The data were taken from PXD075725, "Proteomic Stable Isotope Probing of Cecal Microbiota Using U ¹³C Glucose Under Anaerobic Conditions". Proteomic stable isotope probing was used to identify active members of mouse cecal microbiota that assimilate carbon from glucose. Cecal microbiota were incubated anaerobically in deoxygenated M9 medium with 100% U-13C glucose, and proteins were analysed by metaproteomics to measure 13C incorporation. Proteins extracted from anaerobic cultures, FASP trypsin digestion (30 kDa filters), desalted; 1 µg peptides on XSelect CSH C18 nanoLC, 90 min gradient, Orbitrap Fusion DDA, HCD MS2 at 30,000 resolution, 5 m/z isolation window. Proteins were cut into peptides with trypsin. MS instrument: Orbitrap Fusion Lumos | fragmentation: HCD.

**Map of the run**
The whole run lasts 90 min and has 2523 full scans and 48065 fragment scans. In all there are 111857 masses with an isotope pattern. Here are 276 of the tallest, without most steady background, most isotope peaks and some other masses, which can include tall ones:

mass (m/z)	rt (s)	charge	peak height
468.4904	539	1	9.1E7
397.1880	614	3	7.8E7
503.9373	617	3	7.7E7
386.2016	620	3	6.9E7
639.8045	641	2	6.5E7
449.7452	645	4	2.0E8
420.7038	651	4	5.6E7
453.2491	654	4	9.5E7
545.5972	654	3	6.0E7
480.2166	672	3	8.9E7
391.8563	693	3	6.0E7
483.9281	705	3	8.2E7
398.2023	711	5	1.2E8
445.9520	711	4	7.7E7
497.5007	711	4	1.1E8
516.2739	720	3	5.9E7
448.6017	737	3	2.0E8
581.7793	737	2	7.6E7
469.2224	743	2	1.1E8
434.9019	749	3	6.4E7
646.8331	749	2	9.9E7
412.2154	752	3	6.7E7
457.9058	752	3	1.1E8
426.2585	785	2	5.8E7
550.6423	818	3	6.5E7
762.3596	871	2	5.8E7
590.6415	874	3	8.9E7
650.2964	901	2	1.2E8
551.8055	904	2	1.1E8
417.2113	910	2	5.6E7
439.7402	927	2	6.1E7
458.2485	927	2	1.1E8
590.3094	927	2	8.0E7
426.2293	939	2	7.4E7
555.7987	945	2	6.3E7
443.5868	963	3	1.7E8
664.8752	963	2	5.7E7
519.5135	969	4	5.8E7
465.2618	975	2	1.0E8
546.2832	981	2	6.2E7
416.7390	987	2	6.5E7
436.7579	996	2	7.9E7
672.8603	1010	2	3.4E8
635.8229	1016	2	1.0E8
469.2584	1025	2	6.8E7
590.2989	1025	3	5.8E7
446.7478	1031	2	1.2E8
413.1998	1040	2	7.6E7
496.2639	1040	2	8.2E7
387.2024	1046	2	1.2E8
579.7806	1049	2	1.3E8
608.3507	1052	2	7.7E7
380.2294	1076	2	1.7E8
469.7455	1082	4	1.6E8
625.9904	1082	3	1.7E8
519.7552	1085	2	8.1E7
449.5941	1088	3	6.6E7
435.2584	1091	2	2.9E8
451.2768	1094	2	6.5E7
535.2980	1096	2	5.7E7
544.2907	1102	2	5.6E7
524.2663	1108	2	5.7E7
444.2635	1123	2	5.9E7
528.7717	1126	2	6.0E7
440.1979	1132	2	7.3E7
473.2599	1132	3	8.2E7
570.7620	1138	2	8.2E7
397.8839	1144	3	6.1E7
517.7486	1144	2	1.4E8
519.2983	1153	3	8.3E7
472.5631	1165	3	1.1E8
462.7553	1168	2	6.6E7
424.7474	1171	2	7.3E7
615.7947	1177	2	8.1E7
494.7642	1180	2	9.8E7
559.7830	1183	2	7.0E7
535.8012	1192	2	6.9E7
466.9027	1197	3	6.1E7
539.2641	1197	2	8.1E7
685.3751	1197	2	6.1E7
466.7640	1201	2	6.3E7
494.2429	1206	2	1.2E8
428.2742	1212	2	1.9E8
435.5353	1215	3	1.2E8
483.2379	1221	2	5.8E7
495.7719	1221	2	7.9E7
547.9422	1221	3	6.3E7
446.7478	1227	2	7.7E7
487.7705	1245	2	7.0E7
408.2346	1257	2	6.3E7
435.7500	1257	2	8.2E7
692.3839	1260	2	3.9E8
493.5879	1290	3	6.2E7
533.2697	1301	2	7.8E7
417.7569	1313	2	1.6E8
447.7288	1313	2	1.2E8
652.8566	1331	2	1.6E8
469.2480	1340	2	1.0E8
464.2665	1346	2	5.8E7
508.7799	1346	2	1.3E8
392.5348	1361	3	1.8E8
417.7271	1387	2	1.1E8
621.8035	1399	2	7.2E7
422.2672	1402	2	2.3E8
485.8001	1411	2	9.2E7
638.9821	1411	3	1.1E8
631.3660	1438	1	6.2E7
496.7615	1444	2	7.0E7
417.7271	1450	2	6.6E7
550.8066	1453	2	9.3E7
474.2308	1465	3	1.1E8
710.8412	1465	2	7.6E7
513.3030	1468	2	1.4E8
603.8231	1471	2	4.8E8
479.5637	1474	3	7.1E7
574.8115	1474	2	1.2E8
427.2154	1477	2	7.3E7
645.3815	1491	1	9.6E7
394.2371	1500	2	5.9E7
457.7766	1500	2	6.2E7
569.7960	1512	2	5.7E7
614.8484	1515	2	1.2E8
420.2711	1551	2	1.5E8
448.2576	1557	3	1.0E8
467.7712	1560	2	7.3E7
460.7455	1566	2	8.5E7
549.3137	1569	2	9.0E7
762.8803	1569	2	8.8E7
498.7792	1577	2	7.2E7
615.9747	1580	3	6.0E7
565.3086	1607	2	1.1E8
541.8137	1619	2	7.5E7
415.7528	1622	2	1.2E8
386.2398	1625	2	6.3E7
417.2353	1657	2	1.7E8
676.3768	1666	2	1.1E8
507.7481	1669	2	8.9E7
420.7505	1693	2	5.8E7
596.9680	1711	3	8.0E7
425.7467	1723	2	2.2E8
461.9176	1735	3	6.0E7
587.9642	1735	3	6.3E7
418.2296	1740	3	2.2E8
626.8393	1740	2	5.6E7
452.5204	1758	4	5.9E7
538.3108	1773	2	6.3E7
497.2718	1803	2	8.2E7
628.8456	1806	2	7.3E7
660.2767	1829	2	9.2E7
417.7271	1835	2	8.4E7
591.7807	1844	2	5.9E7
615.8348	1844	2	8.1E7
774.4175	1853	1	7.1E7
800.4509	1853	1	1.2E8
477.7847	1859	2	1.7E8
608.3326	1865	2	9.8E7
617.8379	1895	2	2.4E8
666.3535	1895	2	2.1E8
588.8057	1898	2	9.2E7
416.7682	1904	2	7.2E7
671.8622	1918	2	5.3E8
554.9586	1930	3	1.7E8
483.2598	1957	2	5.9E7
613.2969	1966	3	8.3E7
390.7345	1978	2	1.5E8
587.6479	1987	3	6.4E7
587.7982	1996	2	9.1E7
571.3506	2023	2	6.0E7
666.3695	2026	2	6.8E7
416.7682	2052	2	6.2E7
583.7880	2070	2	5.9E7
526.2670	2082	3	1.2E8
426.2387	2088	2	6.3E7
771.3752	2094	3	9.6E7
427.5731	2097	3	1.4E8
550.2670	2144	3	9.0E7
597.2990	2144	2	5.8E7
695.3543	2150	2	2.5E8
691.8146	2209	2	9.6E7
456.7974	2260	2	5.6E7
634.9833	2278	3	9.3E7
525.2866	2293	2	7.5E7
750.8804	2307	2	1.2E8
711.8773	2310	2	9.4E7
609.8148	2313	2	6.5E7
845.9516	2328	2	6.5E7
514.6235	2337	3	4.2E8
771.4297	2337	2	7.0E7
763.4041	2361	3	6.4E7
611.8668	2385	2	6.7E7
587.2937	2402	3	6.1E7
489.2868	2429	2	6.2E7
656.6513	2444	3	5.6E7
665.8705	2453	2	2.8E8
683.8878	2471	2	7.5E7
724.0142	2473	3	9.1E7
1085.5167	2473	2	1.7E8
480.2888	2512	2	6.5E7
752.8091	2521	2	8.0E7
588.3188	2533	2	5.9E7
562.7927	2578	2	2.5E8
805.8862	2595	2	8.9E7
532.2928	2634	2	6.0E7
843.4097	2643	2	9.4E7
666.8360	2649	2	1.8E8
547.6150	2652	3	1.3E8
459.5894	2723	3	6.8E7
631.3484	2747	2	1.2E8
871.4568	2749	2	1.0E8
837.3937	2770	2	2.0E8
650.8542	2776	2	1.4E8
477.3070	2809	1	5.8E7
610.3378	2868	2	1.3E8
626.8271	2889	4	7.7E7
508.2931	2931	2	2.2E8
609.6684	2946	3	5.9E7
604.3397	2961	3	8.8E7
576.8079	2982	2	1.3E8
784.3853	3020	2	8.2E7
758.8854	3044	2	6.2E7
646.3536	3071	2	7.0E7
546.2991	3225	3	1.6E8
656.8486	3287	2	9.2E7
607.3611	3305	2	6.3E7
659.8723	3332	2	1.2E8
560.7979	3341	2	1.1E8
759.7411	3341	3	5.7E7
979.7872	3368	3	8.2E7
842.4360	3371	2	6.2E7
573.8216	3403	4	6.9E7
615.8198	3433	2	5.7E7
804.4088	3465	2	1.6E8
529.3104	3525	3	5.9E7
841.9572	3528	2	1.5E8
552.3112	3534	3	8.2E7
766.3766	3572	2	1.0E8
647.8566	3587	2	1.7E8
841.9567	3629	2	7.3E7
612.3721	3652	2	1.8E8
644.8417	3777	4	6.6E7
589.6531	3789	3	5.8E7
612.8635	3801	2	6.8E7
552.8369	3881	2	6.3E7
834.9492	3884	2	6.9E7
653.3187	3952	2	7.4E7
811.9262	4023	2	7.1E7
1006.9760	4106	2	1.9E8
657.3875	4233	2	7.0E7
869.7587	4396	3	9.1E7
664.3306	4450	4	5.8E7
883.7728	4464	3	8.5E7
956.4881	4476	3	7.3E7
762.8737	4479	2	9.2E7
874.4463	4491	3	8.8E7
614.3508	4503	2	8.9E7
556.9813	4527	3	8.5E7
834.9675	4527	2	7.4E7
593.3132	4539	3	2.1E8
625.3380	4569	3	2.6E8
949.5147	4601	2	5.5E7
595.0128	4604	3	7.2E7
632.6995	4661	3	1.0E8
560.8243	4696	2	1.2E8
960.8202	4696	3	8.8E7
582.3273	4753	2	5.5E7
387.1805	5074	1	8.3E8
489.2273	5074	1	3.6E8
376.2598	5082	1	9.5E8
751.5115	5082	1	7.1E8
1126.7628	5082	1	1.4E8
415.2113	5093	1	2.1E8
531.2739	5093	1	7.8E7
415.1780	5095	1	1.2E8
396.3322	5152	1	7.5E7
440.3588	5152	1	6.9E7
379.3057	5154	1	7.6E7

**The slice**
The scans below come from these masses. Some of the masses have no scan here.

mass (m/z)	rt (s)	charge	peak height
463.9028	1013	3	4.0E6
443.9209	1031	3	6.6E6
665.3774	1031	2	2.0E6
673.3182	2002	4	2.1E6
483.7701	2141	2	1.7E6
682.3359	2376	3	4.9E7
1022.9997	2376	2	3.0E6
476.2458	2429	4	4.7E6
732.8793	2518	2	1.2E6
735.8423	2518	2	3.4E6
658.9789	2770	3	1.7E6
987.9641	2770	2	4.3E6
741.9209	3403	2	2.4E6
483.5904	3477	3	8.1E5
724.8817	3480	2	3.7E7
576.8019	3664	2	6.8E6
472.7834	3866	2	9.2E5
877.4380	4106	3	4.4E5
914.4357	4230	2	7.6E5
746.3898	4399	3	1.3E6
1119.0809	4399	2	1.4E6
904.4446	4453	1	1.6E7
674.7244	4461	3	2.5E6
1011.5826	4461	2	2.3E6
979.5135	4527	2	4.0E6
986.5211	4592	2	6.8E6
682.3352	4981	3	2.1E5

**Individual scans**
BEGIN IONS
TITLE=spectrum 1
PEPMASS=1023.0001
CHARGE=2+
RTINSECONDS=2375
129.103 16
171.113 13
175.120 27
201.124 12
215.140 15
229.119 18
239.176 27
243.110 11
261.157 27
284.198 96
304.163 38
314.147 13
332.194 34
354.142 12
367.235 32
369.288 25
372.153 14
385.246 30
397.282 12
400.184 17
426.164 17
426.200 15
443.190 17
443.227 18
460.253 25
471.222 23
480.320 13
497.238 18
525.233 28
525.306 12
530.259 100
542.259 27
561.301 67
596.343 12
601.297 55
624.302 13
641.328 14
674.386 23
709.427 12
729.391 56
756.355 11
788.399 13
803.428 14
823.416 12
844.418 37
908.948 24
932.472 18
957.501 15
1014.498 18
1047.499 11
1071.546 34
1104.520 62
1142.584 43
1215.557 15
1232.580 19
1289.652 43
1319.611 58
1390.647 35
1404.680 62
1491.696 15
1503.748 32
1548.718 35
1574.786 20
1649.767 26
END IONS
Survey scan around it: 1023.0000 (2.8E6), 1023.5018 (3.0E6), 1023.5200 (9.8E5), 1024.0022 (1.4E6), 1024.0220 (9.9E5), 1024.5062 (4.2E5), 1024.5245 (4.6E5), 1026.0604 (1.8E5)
Fragment matches: nothing assigned
Proposed peptide: no peptide assigned

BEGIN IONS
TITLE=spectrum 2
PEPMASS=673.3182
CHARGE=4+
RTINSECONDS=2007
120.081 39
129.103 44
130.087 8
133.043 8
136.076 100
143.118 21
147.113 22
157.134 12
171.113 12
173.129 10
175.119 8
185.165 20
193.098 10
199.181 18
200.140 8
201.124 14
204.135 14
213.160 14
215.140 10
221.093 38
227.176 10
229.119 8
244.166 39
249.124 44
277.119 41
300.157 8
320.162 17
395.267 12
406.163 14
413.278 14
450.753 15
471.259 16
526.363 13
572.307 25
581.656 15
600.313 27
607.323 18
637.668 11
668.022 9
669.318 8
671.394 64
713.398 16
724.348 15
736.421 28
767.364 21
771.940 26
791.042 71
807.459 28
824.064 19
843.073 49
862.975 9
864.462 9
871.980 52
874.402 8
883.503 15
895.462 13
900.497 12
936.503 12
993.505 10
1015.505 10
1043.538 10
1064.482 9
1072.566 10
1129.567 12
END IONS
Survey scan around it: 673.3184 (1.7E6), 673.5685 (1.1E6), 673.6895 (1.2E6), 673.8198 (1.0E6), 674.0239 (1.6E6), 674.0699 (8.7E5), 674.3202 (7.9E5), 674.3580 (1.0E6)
Fragment matches: [(147.113, "y1"), (244.166, "y2"), (607.323, "y5"), (864.462, "y7"), (993.505, "y8"), (724.348, "y18^3"), (767.364, "y19^3"), (791.042, "y20^3"), (824.064, "y21^3"), (843.073, "y22^3"), (221.093, "b2"), (320.162, "b3"), (129.103, "y1-18"), (130.087, "y1-17"), (193.098, "a2"), (120.081, "F immonium"), (133.043, "C(cam) immonium"), (136.076, "Y immonium")]
Proposed peptide: YGVAEFDRDGNC[Carbamidomethyl]LSIEEKPEHPK
Chance of being right: 90%
Likely interfering peptide: GEIC[Carbamidomethyl]GLLGPNGAGK (2+), giving y2 204.135, b3 300.157, y7 600.313, y8 713.398, y10 883.503, y11 1043.538

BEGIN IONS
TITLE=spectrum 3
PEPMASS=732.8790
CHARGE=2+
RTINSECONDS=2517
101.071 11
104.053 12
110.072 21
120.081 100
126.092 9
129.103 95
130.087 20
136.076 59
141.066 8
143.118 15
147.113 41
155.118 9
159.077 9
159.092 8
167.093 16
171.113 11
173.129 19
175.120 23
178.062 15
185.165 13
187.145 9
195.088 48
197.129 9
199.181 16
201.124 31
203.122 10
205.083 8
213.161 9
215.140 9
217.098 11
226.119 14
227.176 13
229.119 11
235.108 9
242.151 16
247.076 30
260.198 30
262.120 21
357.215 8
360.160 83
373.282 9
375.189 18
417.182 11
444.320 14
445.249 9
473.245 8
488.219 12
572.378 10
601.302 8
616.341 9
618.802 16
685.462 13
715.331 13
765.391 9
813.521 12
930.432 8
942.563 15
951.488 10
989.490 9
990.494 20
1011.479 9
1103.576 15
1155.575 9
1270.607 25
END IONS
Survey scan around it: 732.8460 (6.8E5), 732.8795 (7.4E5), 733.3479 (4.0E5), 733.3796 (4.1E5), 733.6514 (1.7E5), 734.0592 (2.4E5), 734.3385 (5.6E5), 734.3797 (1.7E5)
Fragment matches: [(147.113, "y1"), (260.198, "y2"), (373.282, "y3"), (444.320, "y4"), (572.378, "y5"), (685.462, "y6"), (813.521, "y7"), (942.563, "y8"), (262.120, "b2"), (129.103, "y1-18"), (130.087, "y1-17"), (101.071, "Q immonium"), (104.053, "M immonium"), (120.081, "F immonium")]
Proposed peptide: FNNM[Oxidation]EQLQAIIK
Chance of being right: 99%

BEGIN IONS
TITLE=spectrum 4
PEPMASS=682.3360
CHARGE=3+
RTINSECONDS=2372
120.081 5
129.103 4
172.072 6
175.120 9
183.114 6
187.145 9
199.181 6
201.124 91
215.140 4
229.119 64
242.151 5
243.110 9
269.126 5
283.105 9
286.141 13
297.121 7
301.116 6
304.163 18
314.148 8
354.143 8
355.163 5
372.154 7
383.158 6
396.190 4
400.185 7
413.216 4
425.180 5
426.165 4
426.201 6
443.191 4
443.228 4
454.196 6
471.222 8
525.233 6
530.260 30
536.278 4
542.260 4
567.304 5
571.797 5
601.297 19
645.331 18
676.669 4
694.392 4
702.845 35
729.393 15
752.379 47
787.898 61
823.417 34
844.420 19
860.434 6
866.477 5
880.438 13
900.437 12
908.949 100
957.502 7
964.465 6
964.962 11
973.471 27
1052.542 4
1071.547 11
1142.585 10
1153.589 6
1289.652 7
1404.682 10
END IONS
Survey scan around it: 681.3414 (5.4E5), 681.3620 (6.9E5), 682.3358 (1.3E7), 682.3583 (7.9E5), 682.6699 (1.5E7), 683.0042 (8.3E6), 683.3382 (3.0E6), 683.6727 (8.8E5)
Fragment matches: nothing assigned
Proposed peptide: none found

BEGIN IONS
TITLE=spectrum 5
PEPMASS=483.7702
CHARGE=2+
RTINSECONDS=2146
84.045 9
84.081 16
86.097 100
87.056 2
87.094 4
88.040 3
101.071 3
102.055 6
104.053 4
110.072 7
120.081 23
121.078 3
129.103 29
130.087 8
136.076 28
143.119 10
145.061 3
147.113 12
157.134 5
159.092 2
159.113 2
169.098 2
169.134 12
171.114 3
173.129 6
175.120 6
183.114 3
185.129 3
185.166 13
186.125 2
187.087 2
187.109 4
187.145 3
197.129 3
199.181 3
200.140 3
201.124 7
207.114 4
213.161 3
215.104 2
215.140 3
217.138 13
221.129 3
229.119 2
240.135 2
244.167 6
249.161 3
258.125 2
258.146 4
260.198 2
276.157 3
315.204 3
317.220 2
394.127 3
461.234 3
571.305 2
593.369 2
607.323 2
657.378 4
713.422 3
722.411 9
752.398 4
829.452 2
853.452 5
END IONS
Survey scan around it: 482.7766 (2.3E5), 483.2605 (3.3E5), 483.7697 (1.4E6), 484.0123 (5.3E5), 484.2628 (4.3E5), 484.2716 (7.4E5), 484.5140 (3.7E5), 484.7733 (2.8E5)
Fragment matches: [(147.113, "y1"), (317.220, "y3"), (593.369, "y5"), (722.411, "y6"), (853.452, "y7"), (129.103, "y1-18"), (130.087, "y1-17"), (217.138, "a2"), (143.119, "AV-28 internal"), (157.134, "LA-28 internal"), (171.114, "AV internal"), (185.129, "LA internal"), (84.045, "E-18 immonium"), (84.081, "K-17 immonium"), (86.097, "L/I immonium"), (102.055, "E immonium"), (104.053, "M immonium"), (136.076, "Y immonium")]
Proposed peptide: IMEYLAVK
Chance of being right: 80%

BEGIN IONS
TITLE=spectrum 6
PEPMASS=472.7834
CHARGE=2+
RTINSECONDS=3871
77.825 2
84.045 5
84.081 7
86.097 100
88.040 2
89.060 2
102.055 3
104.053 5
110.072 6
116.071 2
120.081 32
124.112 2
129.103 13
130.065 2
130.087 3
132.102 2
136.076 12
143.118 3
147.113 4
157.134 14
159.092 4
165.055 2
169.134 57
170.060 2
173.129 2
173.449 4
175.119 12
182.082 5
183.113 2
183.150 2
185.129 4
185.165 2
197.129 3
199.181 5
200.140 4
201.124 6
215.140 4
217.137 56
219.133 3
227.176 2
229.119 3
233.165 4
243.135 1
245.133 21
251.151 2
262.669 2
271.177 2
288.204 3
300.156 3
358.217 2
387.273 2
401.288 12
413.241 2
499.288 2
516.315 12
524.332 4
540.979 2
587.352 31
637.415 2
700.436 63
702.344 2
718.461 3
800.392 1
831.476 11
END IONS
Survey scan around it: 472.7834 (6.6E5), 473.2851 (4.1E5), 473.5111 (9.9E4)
Fragment matches: [(175.119, "y1"), (288.204, "y2"), (401.288, "y3"), (516.315, "y4"), (587.352, "y5"), (700.436, "y6"), (831.476, "y7"), (245.133, "b2"), (358.217, "b3"), (271.177, "y2-17"), (499.288, "y4-17"), (217.137, "a2"), (157.134, "LA-28 internal"), (185.129, "LA internal"), (199.181, "LI-28 internal"), (201.124, "DL-28 internal"), (227.176, "LI internal"), (229.119, "DL internal"), (300.156, "LAD internal"), (413.241, "LADL internal"), (86.097, "L/I immonium"), (88.040, "D immonium"), (104.053, "M immonium")]
Proposed peptide: LMLADLIR
Chance of being right: 99%

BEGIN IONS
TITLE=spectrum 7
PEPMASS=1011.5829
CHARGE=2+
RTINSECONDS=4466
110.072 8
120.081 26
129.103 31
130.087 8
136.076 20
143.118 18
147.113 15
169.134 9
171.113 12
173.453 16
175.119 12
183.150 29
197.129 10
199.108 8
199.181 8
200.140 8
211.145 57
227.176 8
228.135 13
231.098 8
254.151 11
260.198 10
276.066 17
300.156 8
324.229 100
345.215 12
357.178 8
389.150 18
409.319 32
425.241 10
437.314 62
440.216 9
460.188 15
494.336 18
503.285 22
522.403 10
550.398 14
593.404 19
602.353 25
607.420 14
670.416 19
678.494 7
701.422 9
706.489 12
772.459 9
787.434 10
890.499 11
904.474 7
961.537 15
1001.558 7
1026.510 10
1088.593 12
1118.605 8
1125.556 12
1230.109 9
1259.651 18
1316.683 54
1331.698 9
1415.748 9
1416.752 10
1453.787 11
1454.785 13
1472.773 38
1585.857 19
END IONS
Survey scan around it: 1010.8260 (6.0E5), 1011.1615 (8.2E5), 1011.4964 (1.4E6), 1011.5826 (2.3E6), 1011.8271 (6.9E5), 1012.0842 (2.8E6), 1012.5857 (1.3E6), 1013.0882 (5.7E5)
Fragment matches: [(147.113, "y1"), (260.198, "y2"), (503.285, "y4"), (602.353, "y5"), (701.422, "y6"), (772.459, "y7"), (1001.558, "y9"), (1088.593, "y10"), (1316.683, "y13"), (1415.748, "y14"), (1472.773, "y15"), (1585.857, "y16"), (211.145, "b2"), (324.229, "b3"), (437.314, "b4"), (550.398, "b5"), (607.420, "b6"), (706.489, "b7"), (129.103, "y1-18"), (130.087, "y1-17"), (183.150, "a2"), (409.319, "a4"), (522.403, "a5"), (678.494, "a7"), (143.118, "LG-28 internal"), (171.113, "LG internal"), (199.181, "LI-28 internal"), (227.176, "LI internal"), (357.178, "NEL internal"), (494.336, "PLILG internal"), (593.404, "PLILGV internal"), (1416.752, "y14 M+1")]
Proposed peptide: IPLILGVGGNSTQAVVNELK
Chance of being right: 99%

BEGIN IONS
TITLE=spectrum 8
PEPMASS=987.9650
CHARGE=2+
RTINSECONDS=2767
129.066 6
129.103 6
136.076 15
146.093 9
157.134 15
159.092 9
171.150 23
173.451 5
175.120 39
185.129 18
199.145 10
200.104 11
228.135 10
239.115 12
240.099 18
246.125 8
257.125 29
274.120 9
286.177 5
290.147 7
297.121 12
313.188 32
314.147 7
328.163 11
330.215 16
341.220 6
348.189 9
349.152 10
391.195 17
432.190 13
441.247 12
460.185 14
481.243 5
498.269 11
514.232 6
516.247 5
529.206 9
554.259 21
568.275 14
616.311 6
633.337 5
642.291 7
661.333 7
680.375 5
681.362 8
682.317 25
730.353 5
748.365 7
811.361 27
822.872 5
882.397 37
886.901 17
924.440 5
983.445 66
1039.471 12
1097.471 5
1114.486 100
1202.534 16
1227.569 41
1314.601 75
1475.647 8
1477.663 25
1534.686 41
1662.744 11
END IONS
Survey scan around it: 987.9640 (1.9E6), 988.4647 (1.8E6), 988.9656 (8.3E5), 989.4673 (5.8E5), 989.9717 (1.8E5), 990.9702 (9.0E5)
Fragment matches: [(175.120, "y1"), (290.147, "y2"), (391.195, "y3"), (554.259, "y4"), (682.317, "y5"), (811.361, "y6"), (882.397, "y7"), (983.445, "y8"), (1114.486, "y9"), (1227.569, "y10"), (1314.601, "y11"), (1477.663, "y12"), (1534.686, "y13"), (1662.744, "y14"), (185.129, "b2"), (313.188, "b3"), (441.247, "b4"), (498.269, "b5"), (661.333, "b6"), (748.365, "b7"), (822.872, "y14-18^2"), (886.901, "y15-18^2"), (481.243, "b5-17"), (730.353, "b7-18"), (157.134, "a2"), (633.337, "a6"), (200.104, "AQ internal"), (257.125, "QQ internal"), (314.147, "QQG internal"), (328.163, "AQQ internal"), (349.152, "QGY internal"), (136.076, "Y immonium")]
Proposed peptide: LAQQGYSIMTAEQYTDR
Chance of being right: 99%

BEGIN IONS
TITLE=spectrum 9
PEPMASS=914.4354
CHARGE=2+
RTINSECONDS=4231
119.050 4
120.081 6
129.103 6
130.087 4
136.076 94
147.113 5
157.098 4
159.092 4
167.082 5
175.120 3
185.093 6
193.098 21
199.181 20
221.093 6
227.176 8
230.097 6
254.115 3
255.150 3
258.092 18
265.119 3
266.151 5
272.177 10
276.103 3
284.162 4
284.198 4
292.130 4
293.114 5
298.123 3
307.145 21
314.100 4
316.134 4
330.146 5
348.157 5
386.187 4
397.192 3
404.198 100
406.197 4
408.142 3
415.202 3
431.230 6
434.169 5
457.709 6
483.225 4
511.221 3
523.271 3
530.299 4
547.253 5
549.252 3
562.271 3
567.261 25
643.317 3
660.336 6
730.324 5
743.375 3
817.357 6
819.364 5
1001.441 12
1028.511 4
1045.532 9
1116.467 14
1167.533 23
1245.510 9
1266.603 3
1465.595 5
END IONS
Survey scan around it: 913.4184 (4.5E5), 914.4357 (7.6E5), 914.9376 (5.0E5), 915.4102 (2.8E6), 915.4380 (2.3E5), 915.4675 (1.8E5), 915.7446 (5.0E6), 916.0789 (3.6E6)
Fragment matches: [(147.113, "y1"), (307.145, "y2"), (1167.533, "y10"), (1266.603, "y11"), (316.134, "b3"), (415.202, "b4"), (562.271, "b5"), (129.103, "y1-18"), (130.087, "y1-17"), (298.123, "b3-18"), (397.192, "b4-18"), (120.081, "F immonium")]
Proposed peptide: MPSVFVPVTDFETAC[Carbamidomethyl]K
Chance of being right: 90%
Likely interfering peptide: IIGFNDLTNGYAGYEDSPSYYPC[Carbamidomethyl]K (3+), giving b2 227.176, b3 284.198, y3 404.198, y4 567.261, b6 660.336, y5 730.324, y6 817.357, y8 1001.441, b10 1045.532, y9 1116.467, y10 1245.510, y12 1465.595

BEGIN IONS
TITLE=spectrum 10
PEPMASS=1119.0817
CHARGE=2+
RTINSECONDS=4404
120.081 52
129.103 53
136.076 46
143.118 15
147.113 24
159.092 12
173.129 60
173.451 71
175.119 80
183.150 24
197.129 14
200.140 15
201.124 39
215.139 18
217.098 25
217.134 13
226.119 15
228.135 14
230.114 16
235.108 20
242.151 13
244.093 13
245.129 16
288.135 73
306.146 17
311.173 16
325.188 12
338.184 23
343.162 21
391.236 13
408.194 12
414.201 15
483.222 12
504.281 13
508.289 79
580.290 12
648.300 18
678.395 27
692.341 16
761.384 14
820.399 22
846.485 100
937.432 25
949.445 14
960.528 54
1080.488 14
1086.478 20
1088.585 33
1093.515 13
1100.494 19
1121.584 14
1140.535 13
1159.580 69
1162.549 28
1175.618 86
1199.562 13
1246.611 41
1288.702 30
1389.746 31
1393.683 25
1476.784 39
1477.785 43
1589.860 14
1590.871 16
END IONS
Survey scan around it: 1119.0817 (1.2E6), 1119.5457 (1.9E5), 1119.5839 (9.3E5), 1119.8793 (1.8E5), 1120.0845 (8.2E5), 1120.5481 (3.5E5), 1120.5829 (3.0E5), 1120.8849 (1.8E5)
Fragment matches: [(175.119, "y1"), (338.184, "y2"), (508.289, "y4"), (678.395, "y6"), (846.485, "y8"), (960.528, "y9"), (1088.585, "y10"), (1175.618, "y11"), (1288.702, "y12"), (1389.746, "y13"), (1476.784, "y14"), (1589.860, "y15"), (235.108, "b2"), (306.146, "b3"), (648.300, "b7"), (761.384, "b8"), (217.098, "b2-18"), (288.135, "b3-18"), (173.129, "LS-28 internal"), (197.129, "TL-18 internal"), (201.124, "LS internal"), (215.139, "TL internal"), (226.119, "PAG internal"), (228.135, "LGG internal"), (242.151, "ALG internal"), (343.162, "LGGD internal"), (120.081, "F immonium"), (136.076, "Y immonium"), (1477.785, "y14 M+1"), (1590.871, "y15 M+1")]
Proposed peptide: FSALGGDLSTLSQNPAGIGIYR
Chance of being right: 99%

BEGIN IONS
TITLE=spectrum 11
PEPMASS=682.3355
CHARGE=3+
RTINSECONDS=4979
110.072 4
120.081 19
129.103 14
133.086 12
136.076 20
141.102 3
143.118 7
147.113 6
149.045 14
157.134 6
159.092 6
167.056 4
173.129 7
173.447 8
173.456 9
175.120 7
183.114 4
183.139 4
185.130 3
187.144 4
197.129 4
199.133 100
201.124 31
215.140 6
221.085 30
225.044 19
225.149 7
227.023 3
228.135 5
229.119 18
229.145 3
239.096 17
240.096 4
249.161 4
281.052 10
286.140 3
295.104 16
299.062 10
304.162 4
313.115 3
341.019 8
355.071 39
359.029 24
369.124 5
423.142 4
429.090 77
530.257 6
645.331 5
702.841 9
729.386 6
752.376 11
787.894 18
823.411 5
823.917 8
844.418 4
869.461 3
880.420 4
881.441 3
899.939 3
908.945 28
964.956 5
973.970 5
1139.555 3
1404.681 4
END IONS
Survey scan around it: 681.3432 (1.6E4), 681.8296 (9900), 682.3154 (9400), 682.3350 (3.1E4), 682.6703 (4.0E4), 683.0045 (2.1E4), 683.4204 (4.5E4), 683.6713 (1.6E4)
Fragment matches: nothing assigned
Proposed peptide: no peptide assigned

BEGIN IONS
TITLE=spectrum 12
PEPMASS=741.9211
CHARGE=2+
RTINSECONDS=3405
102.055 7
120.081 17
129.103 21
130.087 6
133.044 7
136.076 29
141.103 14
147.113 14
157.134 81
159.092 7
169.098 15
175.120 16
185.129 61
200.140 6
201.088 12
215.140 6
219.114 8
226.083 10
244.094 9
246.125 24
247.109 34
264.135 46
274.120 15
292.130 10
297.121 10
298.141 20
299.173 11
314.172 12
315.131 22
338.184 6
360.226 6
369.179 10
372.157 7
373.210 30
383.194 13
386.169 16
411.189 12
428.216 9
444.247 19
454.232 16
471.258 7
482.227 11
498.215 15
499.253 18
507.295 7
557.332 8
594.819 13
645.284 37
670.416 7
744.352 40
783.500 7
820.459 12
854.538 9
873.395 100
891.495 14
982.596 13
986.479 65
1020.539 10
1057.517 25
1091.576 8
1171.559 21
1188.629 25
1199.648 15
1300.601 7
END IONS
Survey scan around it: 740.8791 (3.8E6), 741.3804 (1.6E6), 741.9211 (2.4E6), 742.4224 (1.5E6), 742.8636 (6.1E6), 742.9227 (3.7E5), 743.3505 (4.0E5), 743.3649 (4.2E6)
Fragment matches: [(147.113, "y1"), (373.210, "y3"), (444.247, "y4"), (557.332, "y5"), (670.416, "y6"), (783.500, "y7"), (854.538, "y8"), (982.596, "y10"), (1199.648, "y12"), (185.129, "b2"), (129.103, "y1-18"), (130.087, "y1-17"), (157.134, "a2"), (298.141, "APE internal"), (102.055, "E immonium"), (133.044, "C(cam) immonium")]
Proposed peptide: AIVGC[Carbamidomethyl]GAALLLAPEK
Chance of being right: 99%

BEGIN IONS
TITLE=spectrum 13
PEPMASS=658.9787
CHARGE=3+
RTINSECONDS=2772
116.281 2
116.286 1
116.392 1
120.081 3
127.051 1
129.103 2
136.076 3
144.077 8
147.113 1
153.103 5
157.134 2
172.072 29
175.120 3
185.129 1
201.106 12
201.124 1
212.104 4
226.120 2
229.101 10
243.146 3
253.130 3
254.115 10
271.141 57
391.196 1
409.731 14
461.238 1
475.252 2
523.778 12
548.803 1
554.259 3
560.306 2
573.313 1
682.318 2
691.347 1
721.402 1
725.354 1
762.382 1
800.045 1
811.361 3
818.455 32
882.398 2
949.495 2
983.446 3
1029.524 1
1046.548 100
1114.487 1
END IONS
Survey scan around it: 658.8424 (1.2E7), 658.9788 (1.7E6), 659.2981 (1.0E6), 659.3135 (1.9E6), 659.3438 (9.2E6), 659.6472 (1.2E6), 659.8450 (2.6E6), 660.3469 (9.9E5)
The same neutral mass as scan 8, in a different charge state and at about the same time. Recurring here: that scan's y1, y3, y4, y5, y6, y7, y8 and y9.
Fragment matches: [(175.120, "y1"), (391.196, "y3"), (554.259, "y4"), (682.318, "y5"), (811.361, "y6"), (882.398, "y7"), (983.446, "y8"), (1114.487, "y9"), (185.129, "b2"), (157.134, "a2"), (136.076, "Y immonium")]
Proposed peptide: LAQQGYSIMTAEQYTDR
Chance of being right: 90%

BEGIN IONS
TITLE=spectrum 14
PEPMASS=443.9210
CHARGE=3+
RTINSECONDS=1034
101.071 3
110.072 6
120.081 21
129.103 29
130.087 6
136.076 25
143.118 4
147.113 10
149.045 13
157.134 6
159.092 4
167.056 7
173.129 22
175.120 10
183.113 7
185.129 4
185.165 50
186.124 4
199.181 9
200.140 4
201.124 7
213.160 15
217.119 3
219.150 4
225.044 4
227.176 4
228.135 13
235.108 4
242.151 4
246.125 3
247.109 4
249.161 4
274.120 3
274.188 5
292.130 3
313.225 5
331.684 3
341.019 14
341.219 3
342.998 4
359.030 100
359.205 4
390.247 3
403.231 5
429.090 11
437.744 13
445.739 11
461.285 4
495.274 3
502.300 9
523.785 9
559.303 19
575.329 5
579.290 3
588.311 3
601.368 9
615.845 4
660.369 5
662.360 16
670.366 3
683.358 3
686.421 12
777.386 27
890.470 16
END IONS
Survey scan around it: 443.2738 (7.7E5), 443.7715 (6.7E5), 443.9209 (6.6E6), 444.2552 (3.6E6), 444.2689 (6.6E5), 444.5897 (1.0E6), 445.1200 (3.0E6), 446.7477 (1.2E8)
Fragment matches: [(147.113, "y1"), (390.247, "y3"), (461.285, "y4"), (575.329, "y5"), (662.360, "y6"), (331.684, "y6^2"), (777.386, "y7"), (890.470, "y8"), (445.739, "y8^2"), (495.274, "y9^2"), (523.785, "y10^2"), (559.303, "y11^2"), (615.845, "y12^2"), (213.160, "b2"), (341.219, "b4"), (129.103, "y1-18"), (130.087, "y1-17"), (185.165, "a2"), (313.225, "a4"), (228.135, "AGV internal"), (242.151, "LAG internal")]
Proposed peptide: VLAGVLDSNASRK
Chance of being right: 99%

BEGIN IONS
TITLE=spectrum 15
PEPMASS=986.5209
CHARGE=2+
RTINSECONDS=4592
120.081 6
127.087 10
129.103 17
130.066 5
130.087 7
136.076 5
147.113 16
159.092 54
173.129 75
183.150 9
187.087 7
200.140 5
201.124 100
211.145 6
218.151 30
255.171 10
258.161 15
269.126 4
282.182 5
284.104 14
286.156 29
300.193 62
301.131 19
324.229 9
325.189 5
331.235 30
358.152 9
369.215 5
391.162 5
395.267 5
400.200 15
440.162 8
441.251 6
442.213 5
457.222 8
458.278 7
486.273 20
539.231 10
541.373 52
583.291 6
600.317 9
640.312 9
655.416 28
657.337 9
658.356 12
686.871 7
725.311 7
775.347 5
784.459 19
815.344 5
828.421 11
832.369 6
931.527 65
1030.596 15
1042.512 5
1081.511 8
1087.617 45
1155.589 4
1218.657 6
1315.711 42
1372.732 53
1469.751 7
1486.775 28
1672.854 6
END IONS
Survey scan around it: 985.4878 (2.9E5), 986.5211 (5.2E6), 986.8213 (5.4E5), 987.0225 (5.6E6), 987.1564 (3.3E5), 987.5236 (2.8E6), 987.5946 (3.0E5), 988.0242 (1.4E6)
Fragment matches: nothing assigned
Proposed peptide: none found

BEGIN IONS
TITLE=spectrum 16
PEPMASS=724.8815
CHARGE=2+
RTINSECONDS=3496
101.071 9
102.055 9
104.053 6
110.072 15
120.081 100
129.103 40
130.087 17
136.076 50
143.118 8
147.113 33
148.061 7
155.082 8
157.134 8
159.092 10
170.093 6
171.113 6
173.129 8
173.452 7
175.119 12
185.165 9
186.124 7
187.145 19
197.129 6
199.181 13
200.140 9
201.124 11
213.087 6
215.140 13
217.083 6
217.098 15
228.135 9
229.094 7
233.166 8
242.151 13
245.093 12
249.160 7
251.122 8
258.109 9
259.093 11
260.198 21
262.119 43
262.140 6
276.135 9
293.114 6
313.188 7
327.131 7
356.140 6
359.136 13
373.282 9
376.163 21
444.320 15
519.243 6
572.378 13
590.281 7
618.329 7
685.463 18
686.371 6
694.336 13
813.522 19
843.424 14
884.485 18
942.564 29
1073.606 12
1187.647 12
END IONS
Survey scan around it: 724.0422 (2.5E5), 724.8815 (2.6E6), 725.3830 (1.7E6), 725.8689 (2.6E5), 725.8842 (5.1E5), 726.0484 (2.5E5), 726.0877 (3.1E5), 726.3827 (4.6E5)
Relative to scan 3, this peptide measures about 16.00 Da lighter. Recurring here: that scan's y1, y2, y3, y4, y5, y6, y7 and y8.
Fragment matches: [(147.113, "y1"), (260.198, "y2"), (373.282, "y3"), (444.320, "y4"), (572.378, "y5"), (685.463, "y6"), (813.522, "y7"), (942.564, "y8"), (1073.606, "y9"), (1187.647, "y10"), (262.119, "b2"), (376.163, "b3"), (129.103, "y1-18"), (130.087, "y1-17"), (245.093, "b2-17"), (359.136, "b3-17"), (229.094, "NN internal"), (242.151, "QL internal"), (258.109, "EQ internal"), (313.188, "LQA internal"), (101.071, "Q immonium"), (102.055, "E immonium"), (104.053, "M immonium"), (120.081, "F immonium")]
Proposed peptide: FNNMEQLQAIIK
Chance of being right: 99%

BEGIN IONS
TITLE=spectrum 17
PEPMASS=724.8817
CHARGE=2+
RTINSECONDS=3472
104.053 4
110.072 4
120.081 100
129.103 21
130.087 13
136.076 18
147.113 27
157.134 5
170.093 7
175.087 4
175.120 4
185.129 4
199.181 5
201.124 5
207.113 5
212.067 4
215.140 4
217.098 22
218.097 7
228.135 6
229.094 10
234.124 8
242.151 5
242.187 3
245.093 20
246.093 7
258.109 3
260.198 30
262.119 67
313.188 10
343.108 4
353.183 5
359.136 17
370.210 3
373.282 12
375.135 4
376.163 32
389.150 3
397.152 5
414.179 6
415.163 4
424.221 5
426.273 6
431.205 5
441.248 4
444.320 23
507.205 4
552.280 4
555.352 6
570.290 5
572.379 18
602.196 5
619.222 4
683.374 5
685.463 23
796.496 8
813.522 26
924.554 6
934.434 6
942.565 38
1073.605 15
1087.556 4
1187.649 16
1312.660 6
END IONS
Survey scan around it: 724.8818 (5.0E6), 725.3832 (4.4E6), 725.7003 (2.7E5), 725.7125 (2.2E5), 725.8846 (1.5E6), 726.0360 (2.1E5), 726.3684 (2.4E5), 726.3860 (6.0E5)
Same precursor as scan 16 and at about the same time. Shared peaks include scan 16's y3, y4, y5, y6, y7, y8, y9 and y10.
Fragment matches: [(147.113, "y1"), (260.198, "y2"), (373.282, "y3"), (444.320, "y4"), (572.379, "y5"), (685.463, "y6"), (813.522, "y7"), (942.565, "y8"), (1073.605, "y9"), (1187.649, "y10"), (262.119, "b2"), (376.163, "b3"), (507.205, "b4"), (129.103, "y1-18"), (130.087, "y1-17"), (242.187, "y2-18"), (555.352, "y5-17"), (796.496, "y7-17"), (924.554, "y8-18"), (245.093, "b2-17"), (359.136, "b3-17"), (619.222, "b5-17"), (234.124, "a2"), (157.134, "AI-28 internal"), (185.129, "AI internal"), (218.097, "NM-28 internal"), (229.094, "NN internal"), (242.151, "QL internal"), (246.093, "NM internal"), (258.109, "EQ internal"), (313.188, "LQA internal"), (370.210, "QLQ internal"), (375.135, "NME internal"), (389.150, "MEQ internal"), (426.273, "LQAI internal"), (441.248, "QLQA internal"), (104.053, "M immonium"), (120.081, "F immonium")]
Proposed peptide: FNNMEQLQAIIK
Chance of being right: 99%

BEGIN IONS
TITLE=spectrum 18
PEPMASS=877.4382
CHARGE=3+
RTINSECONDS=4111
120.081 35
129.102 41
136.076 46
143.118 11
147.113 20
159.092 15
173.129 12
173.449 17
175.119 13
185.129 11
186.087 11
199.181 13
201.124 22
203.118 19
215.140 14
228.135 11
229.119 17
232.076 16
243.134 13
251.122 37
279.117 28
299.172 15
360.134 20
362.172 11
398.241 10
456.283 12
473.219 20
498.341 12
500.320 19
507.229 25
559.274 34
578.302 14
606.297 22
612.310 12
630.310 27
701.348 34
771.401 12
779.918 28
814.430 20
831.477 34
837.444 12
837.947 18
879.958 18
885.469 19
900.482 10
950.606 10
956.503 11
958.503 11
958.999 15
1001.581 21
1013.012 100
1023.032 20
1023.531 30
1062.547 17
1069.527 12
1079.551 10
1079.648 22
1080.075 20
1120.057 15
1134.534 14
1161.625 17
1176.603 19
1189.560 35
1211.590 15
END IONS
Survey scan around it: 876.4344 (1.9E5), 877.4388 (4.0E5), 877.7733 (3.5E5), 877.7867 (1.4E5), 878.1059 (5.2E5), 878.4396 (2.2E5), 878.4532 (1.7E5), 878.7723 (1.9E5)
Fragment matches: [(147.113, "y1"), (559.274, "y5"), (630.310, "y6"), (701.348, "y7"), (814.430, "y8"), (885.469, "y9"), (956.503, "y10"), (1013.012, "y21^2"), (1062.547, "y22^2"), (1120.057, "y23^2"), (1176.603, "y24^2"), (279.117, "b2"), (507.229, "b4"), (606.297, "b5"), (129.102, "y1-18"), (251.122, "a2"), (578.302, "a5"), (120.081, "F immonium")]
Proposed peptide: FMLDVPADATKGEVEAAALAAPDAEK
Chance of being right: 90%

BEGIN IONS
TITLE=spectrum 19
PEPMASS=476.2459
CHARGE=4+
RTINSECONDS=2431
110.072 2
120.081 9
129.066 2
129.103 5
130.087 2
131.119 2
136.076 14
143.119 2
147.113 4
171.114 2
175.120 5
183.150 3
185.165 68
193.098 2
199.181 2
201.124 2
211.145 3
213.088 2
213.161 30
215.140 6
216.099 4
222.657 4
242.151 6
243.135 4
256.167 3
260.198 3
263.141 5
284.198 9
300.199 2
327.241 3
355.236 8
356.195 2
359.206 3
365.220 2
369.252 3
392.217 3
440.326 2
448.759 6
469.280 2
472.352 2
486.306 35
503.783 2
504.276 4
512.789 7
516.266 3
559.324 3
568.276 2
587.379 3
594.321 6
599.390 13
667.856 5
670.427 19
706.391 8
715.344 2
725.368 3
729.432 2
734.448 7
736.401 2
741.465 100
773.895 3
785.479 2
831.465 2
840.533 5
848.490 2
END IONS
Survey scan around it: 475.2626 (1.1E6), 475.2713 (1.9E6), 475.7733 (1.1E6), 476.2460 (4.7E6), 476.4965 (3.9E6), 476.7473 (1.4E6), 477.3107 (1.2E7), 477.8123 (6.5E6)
Fragment matches: [(175.120, "y1"), (222.657, "y3^2"), (392.217, "y6^2"), (448.759, "y7^2"), (512.789, "y8^2"), (594.321, "y9^2"), (667.856, "y10^2"), (725.368, "y11^2"), (773.895, "y12^2"), (516.266, "y12^3"), (242.151, "b2"), (356.195, "b3"), (568.276, "b5"), (715.344, "b6"), (503.783, "y8-18^2"), (504.276, "y8-17^2"), (110.072, "H immonium"), (120.081, "F immonium"), (136.076, "Y immonium")]
Proposed peptide: IQNPDFYQISHDLRR
Chance of being right: 99%
Likely interfering peptide: TNFDVILK (2+), giving y1 147.113, b2 216.099, y2 260.198, y4 472.352, y5 587.379, y6 734.448, y7 848.490

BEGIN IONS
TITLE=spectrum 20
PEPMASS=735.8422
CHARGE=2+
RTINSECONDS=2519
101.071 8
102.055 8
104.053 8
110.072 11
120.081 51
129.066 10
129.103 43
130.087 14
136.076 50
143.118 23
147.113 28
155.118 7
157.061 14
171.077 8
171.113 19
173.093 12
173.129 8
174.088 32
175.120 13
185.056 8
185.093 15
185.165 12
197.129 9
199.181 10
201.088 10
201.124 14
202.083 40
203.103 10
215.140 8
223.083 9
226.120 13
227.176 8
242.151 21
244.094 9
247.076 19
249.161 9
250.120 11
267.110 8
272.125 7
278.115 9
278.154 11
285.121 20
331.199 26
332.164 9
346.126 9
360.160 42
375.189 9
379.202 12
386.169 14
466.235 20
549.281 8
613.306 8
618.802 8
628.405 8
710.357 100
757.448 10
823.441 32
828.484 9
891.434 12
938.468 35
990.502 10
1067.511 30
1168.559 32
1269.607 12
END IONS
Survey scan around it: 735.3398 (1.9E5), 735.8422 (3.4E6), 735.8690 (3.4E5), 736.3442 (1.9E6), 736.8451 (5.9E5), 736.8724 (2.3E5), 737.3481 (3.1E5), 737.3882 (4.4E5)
Fragment matches: [(147.113, "y1"), (278.154, "y2"), (379.202, "y3"), (466.235, "y4"), (613.306, "y5"), (710.357, "y6"), (823.441, "y7"), (938.468, "y8"), (1067.511, "y9"), (1168.559, "y10"), (1269.607, "y11"), (202.083, "b2"), (129.103, "y1-18"), (130.087, "y1-17"), (185.056, "b2-17"), (285.121, "b3-18"), (386.169, "b4-18"), (174.088, "a2"), (185.093, "TT-18 internal"), (203.103, "TT internal"), (332.164, "PFS internal"), (346.126, "TED internal"), (102.055, "E immonium"), (104.053, "M immonium"), (120.081, "F immonium")]
Proposed peptide: NSTTEDLPFSTMK
Chance of being right: 99%

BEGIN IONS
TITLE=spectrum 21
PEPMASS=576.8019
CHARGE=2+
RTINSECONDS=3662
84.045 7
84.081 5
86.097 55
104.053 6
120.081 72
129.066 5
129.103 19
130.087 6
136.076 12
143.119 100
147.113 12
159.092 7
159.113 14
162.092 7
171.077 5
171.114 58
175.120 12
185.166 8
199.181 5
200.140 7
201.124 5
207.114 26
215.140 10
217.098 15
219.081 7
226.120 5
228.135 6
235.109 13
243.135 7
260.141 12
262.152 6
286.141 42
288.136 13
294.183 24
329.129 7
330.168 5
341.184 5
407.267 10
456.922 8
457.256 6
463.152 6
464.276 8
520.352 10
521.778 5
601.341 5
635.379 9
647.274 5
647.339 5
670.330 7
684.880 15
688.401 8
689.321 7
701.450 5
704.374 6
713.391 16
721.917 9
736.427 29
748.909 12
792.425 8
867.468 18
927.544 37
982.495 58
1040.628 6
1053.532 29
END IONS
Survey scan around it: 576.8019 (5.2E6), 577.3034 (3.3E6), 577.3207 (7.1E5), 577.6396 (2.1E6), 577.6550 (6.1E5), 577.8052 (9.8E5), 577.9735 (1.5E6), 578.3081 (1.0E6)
Fragment matches: [(147.113, "y1"), (294.183, "y2"), (407.267, "y3"), (520.352, "y4"), (635.379, "y5"), (736.427, "y6"), (867.468, "y7"), (982.495, "y8"), (1053.532, "y9"), (171.114, "b2"), (286.141, "b3"), (129.103, "y1-18"), (130.087, "y1-17"), (143.119, "a2"), (330.168, "TDL internal"), (463.152, "DMTD internal"), (84.081, "K-17 immonium"), (86.097, "L/I immonium"), (104.053, "M immonium"), (120.081, "F immonium")]
Proposed peptide: VADMTDLIFK
Chance of being right: 99%

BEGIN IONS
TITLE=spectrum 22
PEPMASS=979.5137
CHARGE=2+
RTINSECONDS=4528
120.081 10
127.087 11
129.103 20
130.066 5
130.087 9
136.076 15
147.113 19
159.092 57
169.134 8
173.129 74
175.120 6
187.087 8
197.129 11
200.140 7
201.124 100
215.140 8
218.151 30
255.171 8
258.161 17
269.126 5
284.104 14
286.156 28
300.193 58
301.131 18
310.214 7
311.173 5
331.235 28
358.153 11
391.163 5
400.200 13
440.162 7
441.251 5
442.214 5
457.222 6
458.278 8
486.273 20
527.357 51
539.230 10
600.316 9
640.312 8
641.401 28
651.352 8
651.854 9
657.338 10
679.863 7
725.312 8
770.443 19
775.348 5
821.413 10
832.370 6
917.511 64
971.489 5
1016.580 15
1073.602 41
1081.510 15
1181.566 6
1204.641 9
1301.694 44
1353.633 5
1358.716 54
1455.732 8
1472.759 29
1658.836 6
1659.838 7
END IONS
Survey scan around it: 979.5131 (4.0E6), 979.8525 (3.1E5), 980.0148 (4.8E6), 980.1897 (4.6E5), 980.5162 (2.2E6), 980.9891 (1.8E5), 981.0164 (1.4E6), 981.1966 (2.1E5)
Fragment matches: [(147.113, "y1"), (218.151, "y2"), (331.235, "y3"), (527.357, "y5"), (641.401, "y6"), (770.443, "y7"), (917.511, "y8"), (1016.580, "y9"), (1073.602, "y10"), (1204.641, "y11"), (1301.694, "y12"), (651.352, "y12^2"), (1358.716, "y13"), (679.863, "y13^2"), (1472.759, "y14"), (1658.836, "y15"), (201.124, "b2"), (300.193, "b3"), (486.273, "b4"), (600.316, "b5"), (657.338, "b6"), (129.103, "y1-18"), (130.087, "y1-17"), (200.140, "y2-18"), (1455.732, "y14-17"), (821.413, "y15-17^2"), (640.312, "b6-17"), (173.129, "a2"), (458.278, "a4"), (169.134, "PV-28 internal"), (197.129, "PV internal"), (258.161, "VW-28 internal"), (269.126, "NGP internal"), (286.156, "VW internal"), (301.131, "WN internal"), (310.214, "PVL internal"), (311.173, "NPV internal"), (358.153, "WNG internal"), (391.163, "FEN internal"), (400.200, "VWN internal"), (457.222, "VWNG internal"), (120.081, "F immonium"), (159.092, "W immonium"), (651.854, "y12^2 M+1"), (1659.838, "y15 M+1")]
Proposed peptide: TVVWNGPMGVFENPVLAK
Chance of being right: 99%

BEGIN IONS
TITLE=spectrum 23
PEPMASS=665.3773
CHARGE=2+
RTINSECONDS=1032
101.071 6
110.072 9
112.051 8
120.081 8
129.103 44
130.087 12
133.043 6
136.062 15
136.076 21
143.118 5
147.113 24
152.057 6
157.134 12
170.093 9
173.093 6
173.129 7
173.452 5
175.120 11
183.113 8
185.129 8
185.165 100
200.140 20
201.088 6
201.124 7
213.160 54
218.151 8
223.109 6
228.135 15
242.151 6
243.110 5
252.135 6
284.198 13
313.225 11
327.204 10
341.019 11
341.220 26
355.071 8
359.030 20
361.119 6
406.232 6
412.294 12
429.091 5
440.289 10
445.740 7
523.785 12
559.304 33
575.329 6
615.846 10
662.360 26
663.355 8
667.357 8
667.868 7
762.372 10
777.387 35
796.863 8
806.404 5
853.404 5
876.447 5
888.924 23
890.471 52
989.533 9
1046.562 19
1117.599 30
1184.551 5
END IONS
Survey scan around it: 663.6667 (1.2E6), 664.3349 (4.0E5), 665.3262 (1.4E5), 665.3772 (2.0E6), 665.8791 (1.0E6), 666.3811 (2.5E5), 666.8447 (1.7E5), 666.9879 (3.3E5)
The same neutral mass as scan 14, at another charge and at about the same time. Recurring here: scan 14's y5, y6, y7, y8, y8^2, y10^2, y11^2 and y12^2.
Fragment matches: [(147.113, "y1"), (575.329, "y5"), (662.360, "y6"), (777.387, "y7"), (890.471, "y8"), (445.740, "y8^2"), (989.533, "y9"), (1046.562, "y10"), (523.785, "y10^2"), (1117.599, "y11"), (559.304, "y11^2"), (615.846, "y12^2"), (213.160, "b2"), (284.198, "b3"), (341.220, "b4"), (440.289, "b5"), (129.103, "y1-18"), (130.087, "y1-17"), (185.165, "a2"), (313.225, "a4"), (412.294, "a5"), (157.134, "LA-28 internal"), (185.129, "LA internal"), (228.135, "AGV internal"), (242.151, "LAG internal")]
Proposed peptide: VLAGVLDSNASRK
Chance of being right: 99%

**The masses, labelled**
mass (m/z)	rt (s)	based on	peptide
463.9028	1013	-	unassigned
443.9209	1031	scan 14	VLAGVLDSNASRK
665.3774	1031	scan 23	VLAGVLDSNASRK
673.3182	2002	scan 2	YGVAEFDRDGNC[Carbamidomethyl]LSIEEKPEHPK
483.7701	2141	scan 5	IMEYLAVK (uncertain)
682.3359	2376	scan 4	unassigned
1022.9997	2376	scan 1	unassigned
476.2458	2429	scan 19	IQNPDFYQISHDLRR
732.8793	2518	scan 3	FNNM[Oxidation]EQLQAIIK
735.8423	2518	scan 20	NSTTEDLPFSTMK
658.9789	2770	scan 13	LAQQGYSIMTAEQYTDR
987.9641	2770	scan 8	LAQQGYSIMTAEQYTDR
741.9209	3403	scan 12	AIVGC[Carbamidomethyl]GAALLLAPEK
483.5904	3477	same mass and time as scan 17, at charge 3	FNNMEQLQAIIK
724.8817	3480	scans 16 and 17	FNNMEQLQAIIK
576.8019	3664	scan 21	VADMTDLIFK
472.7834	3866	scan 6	LMLADLIR
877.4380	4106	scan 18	FMLDVPADATKGEVEAAALAAPDAEK
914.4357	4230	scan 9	MPSVFVPVTDFETAC[Carbamidomethyl]K
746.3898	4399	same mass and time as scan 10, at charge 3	FSALGGDLSTLSQNPAGIGIYR
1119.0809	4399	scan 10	FSALGGDLSTLSQNPAGIGIYR
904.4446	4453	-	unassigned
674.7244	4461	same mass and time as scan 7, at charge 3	IPLILGVGGNSTQAVVNELK
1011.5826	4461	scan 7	IPLILGVGGNSTQAVVNELK
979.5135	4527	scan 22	TVVWNGPMGVFENPVLAK
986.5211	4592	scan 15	unassigned
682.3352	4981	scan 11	unassigned